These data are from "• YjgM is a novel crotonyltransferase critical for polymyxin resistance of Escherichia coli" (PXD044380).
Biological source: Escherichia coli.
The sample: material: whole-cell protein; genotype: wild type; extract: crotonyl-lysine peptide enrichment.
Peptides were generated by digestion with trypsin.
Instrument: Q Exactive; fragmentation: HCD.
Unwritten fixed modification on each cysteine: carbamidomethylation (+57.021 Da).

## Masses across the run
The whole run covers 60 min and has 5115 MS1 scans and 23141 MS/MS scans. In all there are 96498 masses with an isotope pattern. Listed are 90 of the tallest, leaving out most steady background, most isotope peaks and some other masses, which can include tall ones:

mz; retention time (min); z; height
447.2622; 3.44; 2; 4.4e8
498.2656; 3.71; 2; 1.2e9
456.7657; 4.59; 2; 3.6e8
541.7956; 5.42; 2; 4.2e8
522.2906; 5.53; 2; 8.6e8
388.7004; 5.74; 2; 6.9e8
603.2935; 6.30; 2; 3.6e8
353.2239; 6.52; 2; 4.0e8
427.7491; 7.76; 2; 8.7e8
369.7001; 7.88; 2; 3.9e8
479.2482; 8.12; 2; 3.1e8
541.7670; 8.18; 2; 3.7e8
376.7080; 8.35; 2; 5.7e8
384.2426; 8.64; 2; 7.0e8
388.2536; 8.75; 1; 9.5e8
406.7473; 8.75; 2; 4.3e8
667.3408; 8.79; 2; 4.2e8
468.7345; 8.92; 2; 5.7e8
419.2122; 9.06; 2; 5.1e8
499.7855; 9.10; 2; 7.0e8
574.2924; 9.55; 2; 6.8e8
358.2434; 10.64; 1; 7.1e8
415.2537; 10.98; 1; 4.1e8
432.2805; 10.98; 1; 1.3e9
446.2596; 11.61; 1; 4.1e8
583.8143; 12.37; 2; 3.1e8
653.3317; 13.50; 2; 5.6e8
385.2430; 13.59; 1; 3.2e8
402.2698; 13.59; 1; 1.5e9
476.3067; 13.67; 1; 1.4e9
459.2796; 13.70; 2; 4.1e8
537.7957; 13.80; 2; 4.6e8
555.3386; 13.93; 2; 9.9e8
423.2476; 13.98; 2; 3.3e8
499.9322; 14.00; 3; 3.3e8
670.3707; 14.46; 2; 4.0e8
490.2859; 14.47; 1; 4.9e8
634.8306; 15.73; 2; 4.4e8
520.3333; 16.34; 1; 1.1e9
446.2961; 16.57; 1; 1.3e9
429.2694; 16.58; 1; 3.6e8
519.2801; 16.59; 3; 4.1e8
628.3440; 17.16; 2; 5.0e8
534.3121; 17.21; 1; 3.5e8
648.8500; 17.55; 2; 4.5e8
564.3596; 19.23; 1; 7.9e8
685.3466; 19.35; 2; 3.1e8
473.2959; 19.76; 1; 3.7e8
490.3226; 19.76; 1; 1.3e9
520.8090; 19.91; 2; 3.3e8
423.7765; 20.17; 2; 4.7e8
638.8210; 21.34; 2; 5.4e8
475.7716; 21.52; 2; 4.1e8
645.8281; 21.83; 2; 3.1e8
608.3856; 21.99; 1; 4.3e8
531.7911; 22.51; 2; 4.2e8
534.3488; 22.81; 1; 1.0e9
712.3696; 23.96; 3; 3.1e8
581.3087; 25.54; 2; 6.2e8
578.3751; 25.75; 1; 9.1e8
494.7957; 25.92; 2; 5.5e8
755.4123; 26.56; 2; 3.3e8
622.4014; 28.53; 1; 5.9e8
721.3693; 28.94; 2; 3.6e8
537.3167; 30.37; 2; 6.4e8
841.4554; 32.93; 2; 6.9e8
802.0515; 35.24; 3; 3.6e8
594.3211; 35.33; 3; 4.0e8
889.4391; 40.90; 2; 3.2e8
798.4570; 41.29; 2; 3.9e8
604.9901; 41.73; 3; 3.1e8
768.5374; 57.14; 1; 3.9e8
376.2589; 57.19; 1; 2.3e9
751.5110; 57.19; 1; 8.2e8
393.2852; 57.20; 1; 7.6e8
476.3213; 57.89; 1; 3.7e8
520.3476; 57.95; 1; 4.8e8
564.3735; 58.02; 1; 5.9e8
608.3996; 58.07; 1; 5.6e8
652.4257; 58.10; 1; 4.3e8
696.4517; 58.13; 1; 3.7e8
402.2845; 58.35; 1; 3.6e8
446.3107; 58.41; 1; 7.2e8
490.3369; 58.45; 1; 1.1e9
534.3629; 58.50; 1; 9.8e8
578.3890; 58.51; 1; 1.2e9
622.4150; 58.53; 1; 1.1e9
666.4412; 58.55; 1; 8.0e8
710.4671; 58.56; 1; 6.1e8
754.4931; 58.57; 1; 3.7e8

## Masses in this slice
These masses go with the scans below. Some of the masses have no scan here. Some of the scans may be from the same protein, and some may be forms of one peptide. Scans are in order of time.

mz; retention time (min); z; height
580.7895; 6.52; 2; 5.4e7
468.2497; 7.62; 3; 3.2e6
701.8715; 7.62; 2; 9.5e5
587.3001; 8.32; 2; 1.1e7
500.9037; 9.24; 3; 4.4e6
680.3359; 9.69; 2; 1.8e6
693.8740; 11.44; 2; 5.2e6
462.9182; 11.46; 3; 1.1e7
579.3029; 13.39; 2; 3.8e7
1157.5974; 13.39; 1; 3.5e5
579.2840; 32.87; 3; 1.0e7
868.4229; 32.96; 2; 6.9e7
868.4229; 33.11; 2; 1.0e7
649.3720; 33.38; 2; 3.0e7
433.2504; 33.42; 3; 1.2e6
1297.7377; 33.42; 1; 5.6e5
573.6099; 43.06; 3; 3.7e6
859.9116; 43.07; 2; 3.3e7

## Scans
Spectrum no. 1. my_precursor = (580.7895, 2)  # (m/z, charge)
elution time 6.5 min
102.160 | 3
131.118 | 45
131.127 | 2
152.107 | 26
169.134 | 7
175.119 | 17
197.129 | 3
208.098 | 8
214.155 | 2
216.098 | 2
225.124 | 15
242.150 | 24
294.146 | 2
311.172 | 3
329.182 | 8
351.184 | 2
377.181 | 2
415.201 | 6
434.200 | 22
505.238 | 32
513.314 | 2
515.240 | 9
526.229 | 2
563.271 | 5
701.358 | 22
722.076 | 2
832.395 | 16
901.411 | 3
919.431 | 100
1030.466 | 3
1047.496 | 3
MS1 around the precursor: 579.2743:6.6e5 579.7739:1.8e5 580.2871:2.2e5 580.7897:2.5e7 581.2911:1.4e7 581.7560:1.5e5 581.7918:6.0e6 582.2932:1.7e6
Marked peaks:
175.119: y(1) +R
377.181: y(3) +SD
434.200: y(4) +G
505.238: y(5) +A
701.358: y(6) +K(+68.03)
351.184: y(6)++
832.395: y(7) +M
919.431: y(8) +S
1047.496: y(9) +Q
242.150: b(2) +LQ
329.182: b(3) +S
901.411: y(8)-H2O
1030.466: y(9)-NH3
515.240: y(9)-H2O++
225.124: b(2)-NH3
311.172: b(3)-H2O
214.155: a(2)
216.098: int(QS)
415.201: int(SMK(+68.03))
Assignment: LQSMK(+68.03)AGSDR
Probability correct: 0.99
Protein: Chaperone protein Skp (skp, P0AEU9)

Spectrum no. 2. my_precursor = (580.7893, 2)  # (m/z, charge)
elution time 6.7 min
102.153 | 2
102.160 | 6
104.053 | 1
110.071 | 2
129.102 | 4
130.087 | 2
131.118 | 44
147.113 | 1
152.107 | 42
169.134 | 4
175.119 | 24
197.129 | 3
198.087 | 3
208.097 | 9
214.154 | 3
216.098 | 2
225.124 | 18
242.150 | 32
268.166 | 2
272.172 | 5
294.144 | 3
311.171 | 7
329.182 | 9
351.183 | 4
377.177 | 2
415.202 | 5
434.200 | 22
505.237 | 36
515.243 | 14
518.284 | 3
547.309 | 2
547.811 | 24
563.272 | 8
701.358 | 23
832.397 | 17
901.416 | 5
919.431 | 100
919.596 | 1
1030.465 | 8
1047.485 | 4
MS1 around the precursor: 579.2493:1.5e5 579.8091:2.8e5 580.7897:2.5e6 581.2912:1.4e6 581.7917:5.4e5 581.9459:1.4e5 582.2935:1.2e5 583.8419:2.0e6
The same precursor as scan 1 and at about the same time. Recurring here: that scan's y(3), y(4), y(5), y(6), y(6)++, y(7), y(8) and y(9).
Marked peaks:
175.119: y(1) +R
377.177: y(3) +SD
434.200: y(4) +G
505.237: y(5) +A
701.358: y(6) +K(+68.03)
351.183: y(6)++
832.397: y(7) +M
919.431: y(8) +S
1047.485: y(9) +Q
242.150: b(2) +LQ
329.182: b(3) +S
901.416: y(8)-H2O
1030.465: y(9)-NH3
515.243: y(9)-H2O++
225.124: b(2)-NH3
311.171: b(3)-H2O
214.154: a(2)
198.087: int(QS-H2O)
216.098: int(QS)
268.166: int(K(+68.03)A)
415.202: int(SMK(+68.03))
104.053: M immonium
Assignment: LQSMK(+68.03)AGSDR
Probability correct: 0.99
Protein: Chaperone protein Skp (skp, P0AEU9)

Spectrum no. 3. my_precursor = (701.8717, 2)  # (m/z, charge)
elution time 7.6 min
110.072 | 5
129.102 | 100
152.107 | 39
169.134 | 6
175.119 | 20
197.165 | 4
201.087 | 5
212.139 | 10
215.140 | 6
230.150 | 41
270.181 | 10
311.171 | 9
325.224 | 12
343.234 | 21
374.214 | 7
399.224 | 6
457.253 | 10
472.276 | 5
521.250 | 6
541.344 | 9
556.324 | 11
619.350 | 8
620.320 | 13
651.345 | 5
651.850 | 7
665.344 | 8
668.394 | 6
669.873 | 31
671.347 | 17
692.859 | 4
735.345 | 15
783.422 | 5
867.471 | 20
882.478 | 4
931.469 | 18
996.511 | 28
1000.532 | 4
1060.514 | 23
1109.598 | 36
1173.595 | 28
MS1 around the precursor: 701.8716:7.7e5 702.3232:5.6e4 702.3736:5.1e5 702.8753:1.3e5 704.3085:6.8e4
Marked peaks:
175.119: y(1) +R
374.214: y(3) +AQ
521.250: y(4) +M(+15.99)
620.320: y(5) +V
735.345: y(6) +D
931.469: y(7) +K(+68.03)
1060.514: y(8) +E
1173.595: y(9) +L
651.345: y(10)++ +K
230.150: b(2) +TK
343.234: b(3) +L
472.276: b(4) +E
668.394: b(5) +K(+68.03)
783.422: b(6) +D
457.253: y(4)-CH4SO
556.324: y(5)-CH4SO
671.347: y(6)-CH4SO
867.471: y(7)-CH4SO
996.511: y(8)-CH4SO
1109.598: y(9)-CH4SO
619.350: y(10)-CH4SO++
212.139: b(2)-H2O
325.224: b(3)-H2O
669.873: precursor-CH4SO++
692.859: precursor-H2O++
651.850: y(10)++ isotope
Assignment: TKLEK(+68.03)DVM(+15.99)AQR
Probability correct: 0.99
Protein: Chaperone protein Skp (skp, P0AEU9)

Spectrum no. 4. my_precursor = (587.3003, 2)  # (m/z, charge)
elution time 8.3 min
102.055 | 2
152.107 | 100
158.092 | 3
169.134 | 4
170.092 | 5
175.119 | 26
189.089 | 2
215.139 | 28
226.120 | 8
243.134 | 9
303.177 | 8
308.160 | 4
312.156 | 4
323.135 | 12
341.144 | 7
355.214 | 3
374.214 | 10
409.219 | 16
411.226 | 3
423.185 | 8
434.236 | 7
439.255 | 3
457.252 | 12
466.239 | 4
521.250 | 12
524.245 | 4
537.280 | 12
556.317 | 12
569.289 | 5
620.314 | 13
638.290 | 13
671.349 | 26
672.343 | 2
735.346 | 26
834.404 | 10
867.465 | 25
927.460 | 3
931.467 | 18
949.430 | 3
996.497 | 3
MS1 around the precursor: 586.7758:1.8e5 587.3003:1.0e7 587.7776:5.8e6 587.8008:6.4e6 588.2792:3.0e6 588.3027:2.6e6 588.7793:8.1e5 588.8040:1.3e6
Compared with scan 3, this peptide measures about 229.14 Da lighter. The peaks in common include that scan's y(1), y(3), y(4), y(5), y(6) and y(7). Moved by the same mass: that scan's b(4) to 243.134 (b(2) here), b(5) to 439.255 (b(3) here).
Marked peaks:
175.119: y(1) +R
303.177: y(2) +Q
374.214: y(3) +A
521.250: y(4) +M(+15.99)
620.314: y(5) +V
735.346: y(6) +D
931.467: y(7) +K(+68.03)
466.239: y(7)++
243.134: b(2) +LE
439.255: b(3) +K(+68.03)
158.092: y(1)-NH3
457.252: y(4)-CH4SO
556.317: y(5)-CH4SO
671.349: y(6)-CH4SO
867.465: y(7)-CH4SO
434.236: y(7)-CH4SO++
215.139: a(2)
411.226: int(K(+68.03)DV)
102.055: E immonium
Assignment: LEK(+68.03)DVM(+15.99)AQR
Probability correct: 0.99
Protein: Chaperone protein Skp (skp, P0AEU9)

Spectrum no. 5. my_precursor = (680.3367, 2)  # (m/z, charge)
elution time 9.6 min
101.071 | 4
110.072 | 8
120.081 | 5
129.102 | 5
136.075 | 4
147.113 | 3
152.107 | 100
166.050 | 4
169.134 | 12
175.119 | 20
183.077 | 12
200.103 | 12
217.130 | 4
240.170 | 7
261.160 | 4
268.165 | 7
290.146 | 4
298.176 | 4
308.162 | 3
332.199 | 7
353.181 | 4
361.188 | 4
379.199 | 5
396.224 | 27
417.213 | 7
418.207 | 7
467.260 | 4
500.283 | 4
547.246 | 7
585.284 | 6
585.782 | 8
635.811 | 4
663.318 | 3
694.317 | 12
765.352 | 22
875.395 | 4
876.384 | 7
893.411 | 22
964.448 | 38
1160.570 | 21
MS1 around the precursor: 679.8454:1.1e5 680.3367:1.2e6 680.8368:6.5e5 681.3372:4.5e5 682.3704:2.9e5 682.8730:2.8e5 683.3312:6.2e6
Marked peaks:
175.119: y(1) +R
290.146: y(2) +D
418.207: y(3) +Q
547.246: y(4) +E
694.317: y(5) +F
765.352: y(6) +A
893.411: y(7) +Q
964.448: y(8) +A
1160.570: y(9) +K(+68.03)
200.103: b(2) +AQ
396.224: b(3) +K(+68.03)
467.260: b(4) +A
875.395: y(7)-H2O
876.384: y(7)-NH3
635.811: y(10)-H2O++
183.077: b(2)-NH3
379.199: b(3)-NH3
240.170: int(K(+68.03)A-CO)
268.165: int(K(+68.03)A)
101.071: Q immonium
120.081: F immonium
Assignment: AQK(+68.03)AQAFEQDR
Probability correct: 0.90
Protein: Chaperone protein Skp (skp, P0AEU9)

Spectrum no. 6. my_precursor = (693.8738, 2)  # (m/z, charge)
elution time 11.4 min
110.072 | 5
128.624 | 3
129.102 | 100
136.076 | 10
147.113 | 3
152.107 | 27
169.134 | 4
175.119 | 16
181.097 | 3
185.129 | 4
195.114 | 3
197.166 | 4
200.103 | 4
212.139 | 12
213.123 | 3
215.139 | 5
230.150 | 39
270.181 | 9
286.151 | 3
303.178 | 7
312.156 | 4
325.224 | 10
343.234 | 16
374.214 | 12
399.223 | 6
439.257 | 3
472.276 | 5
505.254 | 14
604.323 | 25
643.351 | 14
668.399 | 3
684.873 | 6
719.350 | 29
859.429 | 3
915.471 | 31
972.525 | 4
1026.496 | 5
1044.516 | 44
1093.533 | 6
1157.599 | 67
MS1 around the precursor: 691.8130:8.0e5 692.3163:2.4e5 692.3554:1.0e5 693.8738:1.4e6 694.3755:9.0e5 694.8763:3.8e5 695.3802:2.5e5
Compared with scan 3, this peptide measures about 16.00 Da lighter. Shared peaks include that scan's b(2), b(3), b(4), b(5), y(1) and y(3). Moved by the same mass: that scan's y(4) to 505.254, y(5) to 604.323, y(6) to 719.350, y(7) to 915.471, y(8) to 1044.516.
Marked peaks:
175.119: y(1) +R
303.178: y(2) +Q
374.214: y(3) +A
505.254: y(4) +M
604.323: y(5) +V
719.350: y(6) +D
915.471: y(7) +K(+68.03)
1044.516: y(8) +E
1157.599: y(9) +L
643.351: y(10)++ +K
230.150: b(2) +TK
343.234: b(3) +L
472.276: b(4) +E
668.399: b(5) +K(+68.03)
286.151: y(2)-NH3
1026.496: y(8)-H2O
212.139: b(2)-H2O
213.123: b(2)-NH3
325.224: b(3)-H2O
684.873: precursor-H2O++
200.103: int(AQ)
312.156: int(K(+68.03)D)
439.257: int(LEK(+68.03))
Assignment: TKLEK(+68.03)DVMAQR
Probability correct: 0.99
Protein: Chaperone protein Skp (skp, P0AEU9)

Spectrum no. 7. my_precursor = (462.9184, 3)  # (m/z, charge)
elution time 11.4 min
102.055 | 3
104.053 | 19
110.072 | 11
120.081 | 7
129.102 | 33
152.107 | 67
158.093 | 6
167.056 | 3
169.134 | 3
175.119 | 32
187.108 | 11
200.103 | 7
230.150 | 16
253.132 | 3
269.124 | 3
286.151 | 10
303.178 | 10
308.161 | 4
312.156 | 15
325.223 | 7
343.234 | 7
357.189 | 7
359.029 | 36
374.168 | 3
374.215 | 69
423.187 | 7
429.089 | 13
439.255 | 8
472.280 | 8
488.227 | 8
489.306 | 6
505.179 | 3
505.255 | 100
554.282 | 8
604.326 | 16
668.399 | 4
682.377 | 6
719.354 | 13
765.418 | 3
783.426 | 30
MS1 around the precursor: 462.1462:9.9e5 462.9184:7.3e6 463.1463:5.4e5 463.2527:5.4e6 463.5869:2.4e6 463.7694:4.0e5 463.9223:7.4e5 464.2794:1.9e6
Same neutral mass as scan 6, in a different charge state and at about the same time. Recurring here: that scan's b(4), b(5), y(1), y(2), y(3), y(4), y(5) and y(6).
Marked peaks:
175.119: y(1) +R
303.178: y(2) +Q
374.215: y(3) +A
505.255: y(4) +M
253.132: y(4)++
604.326: y(5) +V
719.354: y(6) +D
230.150: b(2) +TK
343.234: b(3) +L
472.280: b(4) +E
668.399: b(5) +K(+68.03)
783.426: b(6) +D
158.093: y(1)-NH3
286.151: y(2)-NH3
357.189: y(3)-NH3
488.227: y(4)-NH3
325.223: b(3)-H2O
765.418: b(6)-H2O
200.103: int(AQ)
312.156: int(K(+68.03)D)
439.255: int(LEK(+68.03))
554.282: int(LEK(+68.03)D)
102.055: E immonium
104.053: M immonium
Assignment: TKLEK(+68.03)DVMAQR
Probability correct: 0.99
Protein: Chaperone protein Skp (skp, P0AEU9)

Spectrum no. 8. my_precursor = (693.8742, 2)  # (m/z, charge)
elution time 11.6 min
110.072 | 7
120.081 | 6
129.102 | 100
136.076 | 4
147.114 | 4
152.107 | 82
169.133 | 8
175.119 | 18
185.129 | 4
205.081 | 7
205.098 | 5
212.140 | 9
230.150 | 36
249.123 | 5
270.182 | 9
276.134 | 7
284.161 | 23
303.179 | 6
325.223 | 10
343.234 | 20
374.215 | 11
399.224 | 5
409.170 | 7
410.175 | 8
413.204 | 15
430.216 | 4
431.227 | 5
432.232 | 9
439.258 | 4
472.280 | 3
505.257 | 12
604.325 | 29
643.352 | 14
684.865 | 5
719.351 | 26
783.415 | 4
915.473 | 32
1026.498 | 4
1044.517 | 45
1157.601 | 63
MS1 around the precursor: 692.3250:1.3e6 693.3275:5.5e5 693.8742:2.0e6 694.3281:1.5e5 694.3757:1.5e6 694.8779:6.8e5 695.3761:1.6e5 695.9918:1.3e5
The same neutral mass as scan 7, in a different charge state and at about the same time. The peaks in common include that scan's b(3), b(4), y(1), y(2), y(3), y(4), y(5) and y(6).
Marked peaks:
175.119: y(1) +R
303.179: y(2) +Q
374.215: y(3) +A
505.257: y(4) +M
604.325: y(5) +V
719.351: y(6) +D
915.473: y(7) +K(+68.03)
1044.517: y(8) +E
1157.601: y(9) +L
643.352: y(10)++ +K
230.150: b(2) +TK
343.234: b(3) +L
472.280: b(4) +E
1026.498: y(8)-H2O
212.140: b(2)-H2O
325.223: b(3)-H2O
684.865: precursor-H2O++
430.216: int(VMAQ)
439.258: int(LEK(+68.03))
Assignment: TKLEK(+68.03)DVMAQR
Probability correct: 0.99
Protein: Chaperone protein Skp (skp, P0AEU9)

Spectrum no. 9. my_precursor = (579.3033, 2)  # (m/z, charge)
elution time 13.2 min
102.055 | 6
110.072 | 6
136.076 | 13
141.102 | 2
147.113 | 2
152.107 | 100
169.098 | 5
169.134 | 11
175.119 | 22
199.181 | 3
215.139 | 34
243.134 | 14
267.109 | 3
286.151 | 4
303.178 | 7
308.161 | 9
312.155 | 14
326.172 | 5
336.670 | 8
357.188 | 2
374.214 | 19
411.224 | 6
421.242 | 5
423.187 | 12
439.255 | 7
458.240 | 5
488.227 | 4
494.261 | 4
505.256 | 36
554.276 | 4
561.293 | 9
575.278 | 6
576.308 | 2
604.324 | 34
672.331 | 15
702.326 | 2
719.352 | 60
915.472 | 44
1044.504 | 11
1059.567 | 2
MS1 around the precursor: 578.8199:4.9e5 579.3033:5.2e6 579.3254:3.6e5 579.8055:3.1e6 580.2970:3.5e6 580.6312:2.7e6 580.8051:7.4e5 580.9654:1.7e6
Compared with scan 4, the neutral mass is about 15.99 Da lighter. The peaks in common include scan 4's b(2), b(3), y(1), y(2) and y(3). Shifted by that mass, divided by the ion's charge: scan 4's y(4) to 505.256, y(5) to 604.324, y(6) to 719.352, y(7) to 915.472, y(7)++ to 458.240.
Marked peaks:
175.119: y(1) +R
303.178: y(2) +Q
374.214: y(3) +A
505.256: y(4) +M
604.324: y(5) +V
719.352: y(6) +D
915.472: y(7) +K(+68.03)
458.240: y(7)++
243.134: b(2) +LE
439.255: b(3) +K(+68.03)
286.151: y(2)-NH3
357.188: y(3)-NH3
488.227: y(4)-NH3
702.326: y(6)-NH3
421.242: b(3)-H2O
215.139: a(2)
308.161: int(EK(+68.03)-H2O)
312.155: int(K(+68.03)D)
326.172: int(EK(+68.03))
411.224: int(K(+68.03)DV)
102.055: E immonium
Assignment: LEK(+68.03)DVMAQR
Probability correct: 0.99
Protein: Chaperone protein Skp (skp, P0AEU9)

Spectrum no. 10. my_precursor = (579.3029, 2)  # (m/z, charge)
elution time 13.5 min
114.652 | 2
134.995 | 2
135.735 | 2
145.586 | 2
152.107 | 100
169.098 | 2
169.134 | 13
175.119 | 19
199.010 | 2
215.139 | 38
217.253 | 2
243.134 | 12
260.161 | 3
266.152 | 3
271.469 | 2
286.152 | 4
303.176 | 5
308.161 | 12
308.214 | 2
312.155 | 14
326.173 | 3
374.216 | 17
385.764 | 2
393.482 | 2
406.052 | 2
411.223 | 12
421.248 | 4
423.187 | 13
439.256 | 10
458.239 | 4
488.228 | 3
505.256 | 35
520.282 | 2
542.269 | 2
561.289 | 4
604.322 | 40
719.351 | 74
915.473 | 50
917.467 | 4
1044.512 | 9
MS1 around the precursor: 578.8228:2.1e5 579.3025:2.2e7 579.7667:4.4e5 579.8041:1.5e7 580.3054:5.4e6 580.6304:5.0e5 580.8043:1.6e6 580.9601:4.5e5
Same precursor as scan 9 and at about the same time. The peaks in common include scan 9's y(1), y(2), y(3), y(4), y(5), y(6), y(7) and y(7)++.
Marked peaks:
175.119: y(1) +R
303.176: y(2) +Q
374.216: y(3) +A
505.256: y(4) +M
604.322: y(5) +V
719.351: y(6) +D
915.473: y(7) +K(+68.03)
458.239: y(7)++
1044.512: y(8) +E
243.134: b(2) +LE
439.256: b(3) +K(+68.03)
286.152: y(2)-NH3
488.228: y(4)-NH3
421.248: b(3)-H2O
215.139: a(2)
308.161: int(EK(+68.03)-H2O)
312.155: int(K(+68.03)D)
326.173: int(EK(+68.03))
411.223: int(K(+68.03)DV)
542.269: int(K(+68.03)DVM)
Assignment: LEK(+68.03)DVMAQR
Probability correct: 0.99
Protein: Chaperone protein Skp (skp, P0AEU9)

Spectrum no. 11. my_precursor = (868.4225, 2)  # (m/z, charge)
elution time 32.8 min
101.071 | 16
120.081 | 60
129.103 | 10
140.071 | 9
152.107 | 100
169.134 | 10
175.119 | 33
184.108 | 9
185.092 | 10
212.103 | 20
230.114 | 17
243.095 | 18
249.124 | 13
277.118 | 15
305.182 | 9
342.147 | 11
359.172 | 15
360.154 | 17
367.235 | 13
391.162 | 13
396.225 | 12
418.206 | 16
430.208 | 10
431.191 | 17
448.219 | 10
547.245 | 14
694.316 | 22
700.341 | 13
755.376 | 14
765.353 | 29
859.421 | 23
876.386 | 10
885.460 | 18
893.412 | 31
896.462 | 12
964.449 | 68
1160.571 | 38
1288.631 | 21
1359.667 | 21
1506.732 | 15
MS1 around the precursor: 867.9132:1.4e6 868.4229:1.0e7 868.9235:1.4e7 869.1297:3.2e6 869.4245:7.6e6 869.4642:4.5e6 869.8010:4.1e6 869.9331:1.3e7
Against scan 5, this peptide measures about 376.17 Da heavier. Recurring here: scan 5's y(1), y(3), y(4), y(5), y(6), y(7), y(8) and y(9).
Marked peaks:
175.119: y(1) +R
418.206: y(3) +QD
547.245: y(4) +E
694.316: y(5) +F
765.353: y(6) +A
893.412: y(7) +Q
964.449: y(8) +A
1160.571: y(9) +K(+68.03)
1288.631: y(10) +Q
1359.667: y(11) +A
1506.732: y(12) +F
230.114: b(2) +QT
448.219: b(4) +FA
876.386: y(7)-NH3
212.103: b(2)-H2O
359.172: b(3)-H2O
360.154: b(3)-NH3
430.208: b(4)-H2O
431.191: b(4)-NH3
755.376: b(6)-NH3
101.071: a(1)
859.421: precursor-H2O++
249.124: int(TF)
277.118: int(FE)
396.225: int(AQK(+68.03))
120.081: F immonium
Assignment: QTFAQK(+68.03)AQAFEQDR
Probability correct: 0.99
Protein: Chaperone protein Skp (skp, P0AEU9)

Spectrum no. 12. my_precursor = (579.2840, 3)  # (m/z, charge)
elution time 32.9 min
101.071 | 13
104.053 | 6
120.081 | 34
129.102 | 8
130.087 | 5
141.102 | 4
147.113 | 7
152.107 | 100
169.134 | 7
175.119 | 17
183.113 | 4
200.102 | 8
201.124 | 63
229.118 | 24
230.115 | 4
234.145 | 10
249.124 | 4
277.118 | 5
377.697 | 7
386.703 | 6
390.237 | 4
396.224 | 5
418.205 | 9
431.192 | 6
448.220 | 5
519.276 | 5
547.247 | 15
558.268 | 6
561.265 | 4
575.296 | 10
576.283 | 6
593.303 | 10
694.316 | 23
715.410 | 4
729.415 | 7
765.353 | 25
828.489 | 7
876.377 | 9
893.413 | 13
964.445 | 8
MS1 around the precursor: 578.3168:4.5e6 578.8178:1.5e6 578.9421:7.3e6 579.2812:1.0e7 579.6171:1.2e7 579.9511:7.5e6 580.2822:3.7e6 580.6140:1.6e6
Same neutral mass as scan 11, in a different charge state and at about the same time. The peaks in common include that scan's b(4), y(1), y(3), y(4), y(5), y(6), y(7) and y(8).
Marked peaks:
175.119: y(1) +R
418.205: y(3) +QD
547.247: y(4) +E
694.316: y(5) +F
765.353: y(6) +A
893.413: y(7) +Q
964.445: y(8) +A
230.115: b(2) +QT
448.220: b(4) +FA
576.283: b(5) +Q
386.703: b(6)++ +K(+68.03)
876.377: y(7)-NH3
431.192: b(4)-NH3
558.268: b(5)-H2O
377.697: b(6)-H2O++
101.071: a(1)
396.224: int(AQK(+68.03))
120.081: F immonium
Assignment: QTFAQK(+68.03)AQAFEQDR
Probability correct: 0.99
Protein: Chaperone protein Skp (skp, P0AEU9)

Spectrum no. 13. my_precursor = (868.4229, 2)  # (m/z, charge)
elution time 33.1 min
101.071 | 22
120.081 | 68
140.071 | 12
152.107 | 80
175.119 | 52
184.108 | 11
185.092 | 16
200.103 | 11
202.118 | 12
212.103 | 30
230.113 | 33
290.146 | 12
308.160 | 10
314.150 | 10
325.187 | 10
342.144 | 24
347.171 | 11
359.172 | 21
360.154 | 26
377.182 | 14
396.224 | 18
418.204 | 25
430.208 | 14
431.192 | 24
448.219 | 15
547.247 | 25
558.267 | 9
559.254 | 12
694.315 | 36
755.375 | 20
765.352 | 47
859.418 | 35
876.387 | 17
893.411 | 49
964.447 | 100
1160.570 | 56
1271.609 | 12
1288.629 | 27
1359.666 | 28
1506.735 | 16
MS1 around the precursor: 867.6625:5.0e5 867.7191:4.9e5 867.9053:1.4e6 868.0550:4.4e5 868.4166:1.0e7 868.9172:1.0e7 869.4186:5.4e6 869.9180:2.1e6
Same precursor as scan 11 and at about the same time. Shared peaks include scan 11's y(5), y(6), y(7), y(8), y(9), y(10), y(11) and y(12).
Marked peaks:
175.119: y(1) +R
290.146: y(2) +D
418.204: y(3) +Q
547.247: y(4) +E
694.315: y(5) +F
765.352: y(6) +A
893.411: y(7) +Q
964.447: y(8) +A
1160.570: y(9) +K(+68.03)
1288.629: y(10) +Q
1359.666: y(11) +A
1506.735: y(12) +F
230.113: b(2) +QT
377.182: b(3) +F
448.219: b(4) +A
876.387: y(7)-NH3
1271.609: y(10)-NH3
212.103: b(2)-H2O
359.172: b(3)-H2O
360.154: b(3)-NH3
430.208: b(4)-H2O
431.192: b(4)-NH3
558.267: b(5)-H2O
559.254: b(5)-NH3
755.375: b(6)-NH3
101.071: a(1)
202.118: a(2)
859.418: precursor-H2O++
200.103: int(AQ)
325.187: int(QK(+68.03))
347.171: int(FAQ)
396.224: int(AQK(+68.03))
120.081: F immonium
Assignment: QTFAQK(+68.03)AQAFEQDR
Probability correct: 0.99
Protein: Chaperone protein Skp (skp, P0AEU9)

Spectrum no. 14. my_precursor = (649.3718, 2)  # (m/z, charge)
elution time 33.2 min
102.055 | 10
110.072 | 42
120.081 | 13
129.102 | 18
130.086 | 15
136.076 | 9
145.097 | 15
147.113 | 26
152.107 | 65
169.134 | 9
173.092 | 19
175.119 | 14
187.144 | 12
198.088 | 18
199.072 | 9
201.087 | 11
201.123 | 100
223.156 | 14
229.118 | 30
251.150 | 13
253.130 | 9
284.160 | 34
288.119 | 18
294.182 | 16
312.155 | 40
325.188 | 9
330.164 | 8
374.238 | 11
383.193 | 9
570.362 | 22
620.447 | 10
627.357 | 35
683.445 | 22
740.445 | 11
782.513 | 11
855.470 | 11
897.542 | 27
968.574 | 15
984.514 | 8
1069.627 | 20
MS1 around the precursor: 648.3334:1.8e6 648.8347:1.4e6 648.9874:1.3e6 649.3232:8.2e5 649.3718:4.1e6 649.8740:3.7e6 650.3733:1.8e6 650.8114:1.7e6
Marked peaks:
147.113: y(1) +K
374.238: y(3) +QV
570.362: y(4) +K(+68.03)
683.445: y(5) +L
782.513: y(6) +V
897.542: y(7) +D
968.574: y(8) +A
1069.627: y(9) +T
229.118: b(2) +DI
330.164: b(3) +T
129.102: y(1)-H2O
130.086: y(1)-NH3
312.155: b(3)-H2O
383.193: b(4)-H2O
201.123: a(2)
145.097: int(TA-CO)
173.092: int(TA)
288.119: int(TAD)
325.188: int(K(+68.03)Q)
Assignment: DITADVLK(+68.03)QVK
Probability correct: 0.99
Protein: Chaperone protein Skp (skp, P0AEU9)

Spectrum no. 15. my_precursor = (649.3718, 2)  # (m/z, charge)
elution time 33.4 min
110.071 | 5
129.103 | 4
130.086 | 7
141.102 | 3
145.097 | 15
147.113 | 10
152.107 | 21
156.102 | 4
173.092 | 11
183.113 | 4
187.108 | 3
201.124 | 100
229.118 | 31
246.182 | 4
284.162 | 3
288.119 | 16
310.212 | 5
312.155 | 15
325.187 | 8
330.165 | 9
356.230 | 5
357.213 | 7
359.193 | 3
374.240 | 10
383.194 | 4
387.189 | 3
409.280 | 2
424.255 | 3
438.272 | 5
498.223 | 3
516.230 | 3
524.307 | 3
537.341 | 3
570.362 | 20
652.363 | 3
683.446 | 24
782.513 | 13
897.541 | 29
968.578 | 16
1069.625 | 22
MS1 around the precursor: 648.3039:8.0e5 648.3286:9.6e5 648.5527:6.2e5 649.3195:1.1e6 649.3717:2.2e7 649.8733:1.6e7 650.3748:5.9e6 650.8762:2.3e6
Same precursor as scan 14 and at about the same time. Recurring here: that scan's y(1), y(3), y(4), y(5), y(6), y(7), y(8) and y(9).
Marked peaks:
147.113: y(1) +K
246.182: y(2) +V
374.240: y(3) +Q
570.362: y(4) +K(+68.03)
683.446: y(5) +L
782.513: y(6) +V
897.541: y(7) +D
968.578: y(8) +A
1069.625: y(9) +T
229.118: b(2) +DI
330.165: b(3) +T
516.230: b(5) +AD
129.103: y(1)-H2O
130.086: y(1)-NH3
356.230: y(3)-H2O
357.213: y(3)-NH3
312.155: b(3)-H2O
383.194: b(4)-H2O
498.223: b(5)-H2O
201.124: a(2)
145.097: int(TA-CO)
173.092: int(TA)
288.119: int(TAD)
310.212: int(LK(+68.03))
325.187: int(K(+68.03)Q)
387.189: int(TADV)
409.280: int(VLK(+68.03))
424.255: int(K(+68.03)QV)
438.272: int(LK(+68.03)Q)
524.307: int(DVLK(+68.03))
537.341: int(VLK(+68.03)Q)
Assignment: DITADVLK(+68.03)QVK
Probability correct: 0.99
Protein: Chaperone protein Skp (skp, P0AEU9)

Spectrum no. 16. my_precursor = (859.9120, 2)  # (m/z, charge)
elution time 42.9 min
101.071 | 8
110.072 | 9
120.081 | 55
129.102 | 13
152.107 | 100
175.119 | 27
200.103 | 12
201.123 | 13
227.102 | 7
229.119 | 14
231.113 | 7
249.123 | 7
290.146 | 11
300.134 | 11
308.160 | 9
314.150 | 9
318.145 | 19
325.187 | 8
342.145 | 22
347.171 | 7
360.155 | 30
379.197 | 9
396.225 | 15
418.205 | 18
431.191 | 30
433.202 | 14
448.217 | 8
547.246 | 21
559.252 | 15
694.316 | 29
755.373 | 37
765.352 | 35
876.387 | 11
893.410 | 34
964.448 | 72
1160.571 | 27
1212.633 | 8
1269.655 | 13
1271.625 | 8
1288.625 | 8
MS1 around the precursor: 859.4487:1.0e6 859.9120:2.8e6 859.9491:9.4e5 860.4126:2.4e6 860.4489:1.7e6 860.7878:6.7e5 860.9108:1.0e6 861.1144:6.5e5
Compared with scan 12, this peptide measures about 17.02 Da lighter. The peaks in common include that scan's y(1), y(3), y(4), y(5), y(6), y(7) and y(8). Shifted by that mass: that scan's b(4) to 431.191, b(5) to 559.252.
Marked peaks:
175.119: y(1) +R
290.146: y(2) +D
418.205: y(3) +Q
547.246: y(4) +E
694.316: y(5) +F
765.352: y(6) +A
893.410: y(7) +Q
964.448: y(8) +A
1160.571: y(9) +K(+68.03)
1288.625: y(10) +Q
360.155: b(3) +(-17.03)-QTF
431.191: b(4) +A
559.252: b(5) +Q
755.373: b(6) +K(+68.03)
876.387: y(7)-NH3
342.145: b(3)-H2O
200.103: int(AQ)
231.113: int(TF-H2O)
249.123: int(TF)
325.187: int(QK(+68.03))
347.171: int(FAQ)
396.225: int(AQK(+68.03))
448.217: int(TFAQ)
101.071: Q immonium
120.081: F immonium
Assignment: (-17.03)-QTFAQK(+68.03)AQAFEQDR
Probability correct: 0.99
Protein: Chaperone protein Skp (skp, P0AEU9)

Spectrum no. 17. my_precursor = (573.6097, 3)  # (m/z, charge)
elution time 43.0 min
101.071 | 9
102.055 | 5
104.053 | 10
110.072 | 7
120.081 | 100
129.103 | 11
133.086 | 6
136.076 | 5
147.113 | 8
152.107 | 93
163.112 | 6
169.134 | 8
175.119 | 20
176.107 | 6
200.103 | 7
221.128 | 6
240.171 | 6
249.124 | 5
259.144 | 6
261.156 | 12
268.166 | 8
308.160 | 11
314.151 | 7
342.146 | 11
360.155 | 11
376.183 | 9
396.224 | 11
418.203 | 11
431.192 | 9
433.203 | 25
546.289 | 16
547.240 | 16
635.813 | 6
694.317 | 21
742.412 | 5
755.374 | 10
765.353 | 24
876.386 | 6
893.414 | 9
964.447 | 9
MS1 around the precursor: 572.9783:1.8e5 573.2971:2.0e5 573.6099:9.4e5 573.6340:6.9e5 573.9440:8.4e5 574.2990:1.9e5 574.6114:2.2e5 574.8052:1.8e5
The same neutral mass as scan 16, at another charge and at about the same time. Recurring here: scan 16's b(6), y(1), y(3), y(4), y(5), y(6), y(7) and y(8).
Marked peaks:
175.119: y(1) +R
418.203: y(3) +QD
547.240: y(4) +E
694.317: y(5) +F
765.353: y(6) +A
893.414: y(7) +Q
964.447: y(8) +A
360.155: b(3) +(-17.03)-QTF
431.192: b(4) +A
755.374: b(6) +QK(+68.03)
876.386: y(7)-NH3
635.813: y(10)-H2O++
342.146: b(3)-H2O
200.103: int(AQ)
221.128: int(TF-CO)
240.171: int(K(+68.03)A-CO)
249.124: int(TF)
268.166: int(K(+68.03)A)
396.224: int(AQK(+68.03))
101.071: Q immonium
102.055: E immonium
120.081: F immonium
Assignment: (-17.03)-QTFAQK(+68.03)AQAFEQDR
Probability correct: 0.99
Protein: Chaperone protein Skp (skp, P0AEU9)

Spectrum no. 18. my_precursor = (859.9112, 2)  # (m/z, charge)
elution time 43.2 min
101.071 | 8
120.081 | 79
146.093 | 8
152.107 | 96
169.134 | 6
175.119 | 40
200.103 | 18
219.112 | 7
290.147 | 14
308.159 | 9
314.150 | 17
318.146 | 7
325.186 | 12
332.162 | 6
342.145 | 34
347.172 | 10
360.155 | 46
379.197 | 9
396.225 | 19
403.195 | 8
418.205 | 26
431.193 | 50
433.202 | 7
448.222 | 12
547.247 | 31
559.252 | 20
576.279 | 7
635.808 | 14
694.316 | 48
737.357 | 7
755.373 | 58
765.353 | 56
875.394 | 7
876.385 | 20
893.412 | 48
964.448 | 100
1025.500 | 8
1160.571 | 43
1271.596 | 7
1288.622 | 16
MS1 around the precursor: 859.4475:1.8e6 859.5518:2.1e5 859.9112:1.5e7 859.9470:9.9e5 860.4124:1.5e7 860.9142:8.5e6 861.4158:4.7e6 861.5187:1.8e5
Same neutral mass as scan 17, at another charge and at about the same time. The peaks in common include scan 17's b(6), y(1), y(3), y(4), y(5), y(6), y(7) and y(8).
Marked peaks:
175.119: y(1) +R
290.147: y(2) +D
418.205: y(3) +Q
547.247: y(4) +E
694.316: y(5) +F
765.353: y(6) +A
893.412: y(7) +Q
964.448: y(8) +A
1160.571: y(9) +K(+68.03)
1288.622: y(10) +Q
360.155: b(3) +(-17.03)-QTF
431.193: b(4) +A
559.252: b(5) +Q
755.373: b(6) +K(+68.03)
1025.500: b(9) +AQA
875.394: y(7)-H2O
876.385: y(7)-NH3
1271.596: y(10)-NH3
635.808: y(10)-H2O++
342.145: b(3)-H2O
737.357: b(6)-H2O
332.162: a(3)
403.195: a(4)
200.103: int(AQ)
219.112: int(FA)
325.186: int(QK(+68.03))
347.172: int(FAQ)
396.225: int(AQK(+68.03))
448.222: int(TFAQ)
101.071: Q immonium
120.081: F immonium
Assignment: (-17.03)-QTFAQK(+68.03)AQAFEQDR
Probability correct: 0.99
Protein: Chaperone protein Skp (skp, P0AEU9)

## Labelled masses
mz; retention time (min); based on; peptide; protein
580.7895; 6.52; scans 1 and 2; LQSMK(+68.03)AGSDR; skp
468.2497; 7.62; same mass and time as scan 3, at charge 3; TKLEK(+68.03)DVM(+15.99)AQR; skp
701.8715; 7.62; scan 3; TKLEK(+68.03)DVM(+15.99)AQR; skp
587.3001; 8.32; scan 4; LEK(+68.03)DVM(+15.99)AQR; skp
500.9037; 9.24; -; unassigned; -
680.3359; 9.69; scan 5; AQK(+68.03)AQAFEQDR; skp
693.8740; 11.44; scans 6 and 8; TKLEK(+68.03)DVMAQR; skp
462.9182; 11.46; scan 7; TKLEK(+68.03)DVMAQR; skp
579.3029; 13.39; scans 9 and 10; LEK(+68.03)DVMAQR; skp
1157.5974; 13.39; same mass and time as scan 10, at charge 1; LEK(+68.03)DVMAQR; skp
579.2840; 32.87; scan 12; QTFAQK(+68.03)AQAFEQDR; skp
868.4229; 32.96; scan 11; QTFAQK(+68.03)AQAFEQDR; skp
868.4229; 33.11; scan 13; QTFAQK(+68.03)AQAFEQDR; skp
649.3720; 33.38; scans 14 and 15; DITADVLK(+68.03)QVK; skp
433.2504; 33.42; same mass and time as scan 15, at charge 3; DITADVLK(+68.03)QVK; skp
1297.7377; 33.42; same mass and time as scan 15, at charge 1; DITADVLK(+68.03)QVK; skp
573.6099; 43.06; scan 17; (-17.03)-QTFAQK(+68.03)AQAFEQDR; skp
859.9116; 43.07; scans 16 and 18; (-17.03)-QTFAQK(+68.03)AQAFEQDR; skp

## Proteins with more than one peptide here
- Scans 1, 2, 3, 4, 5, 6, 7, 8, 9, 10, 11, 12, 13, 14, 15, 16, 17 and 18: 6 peptides of Chaperone protein Skp (skp, P0AEU9). These scans cover residues 71-105 and 151-161 of its 161 residues.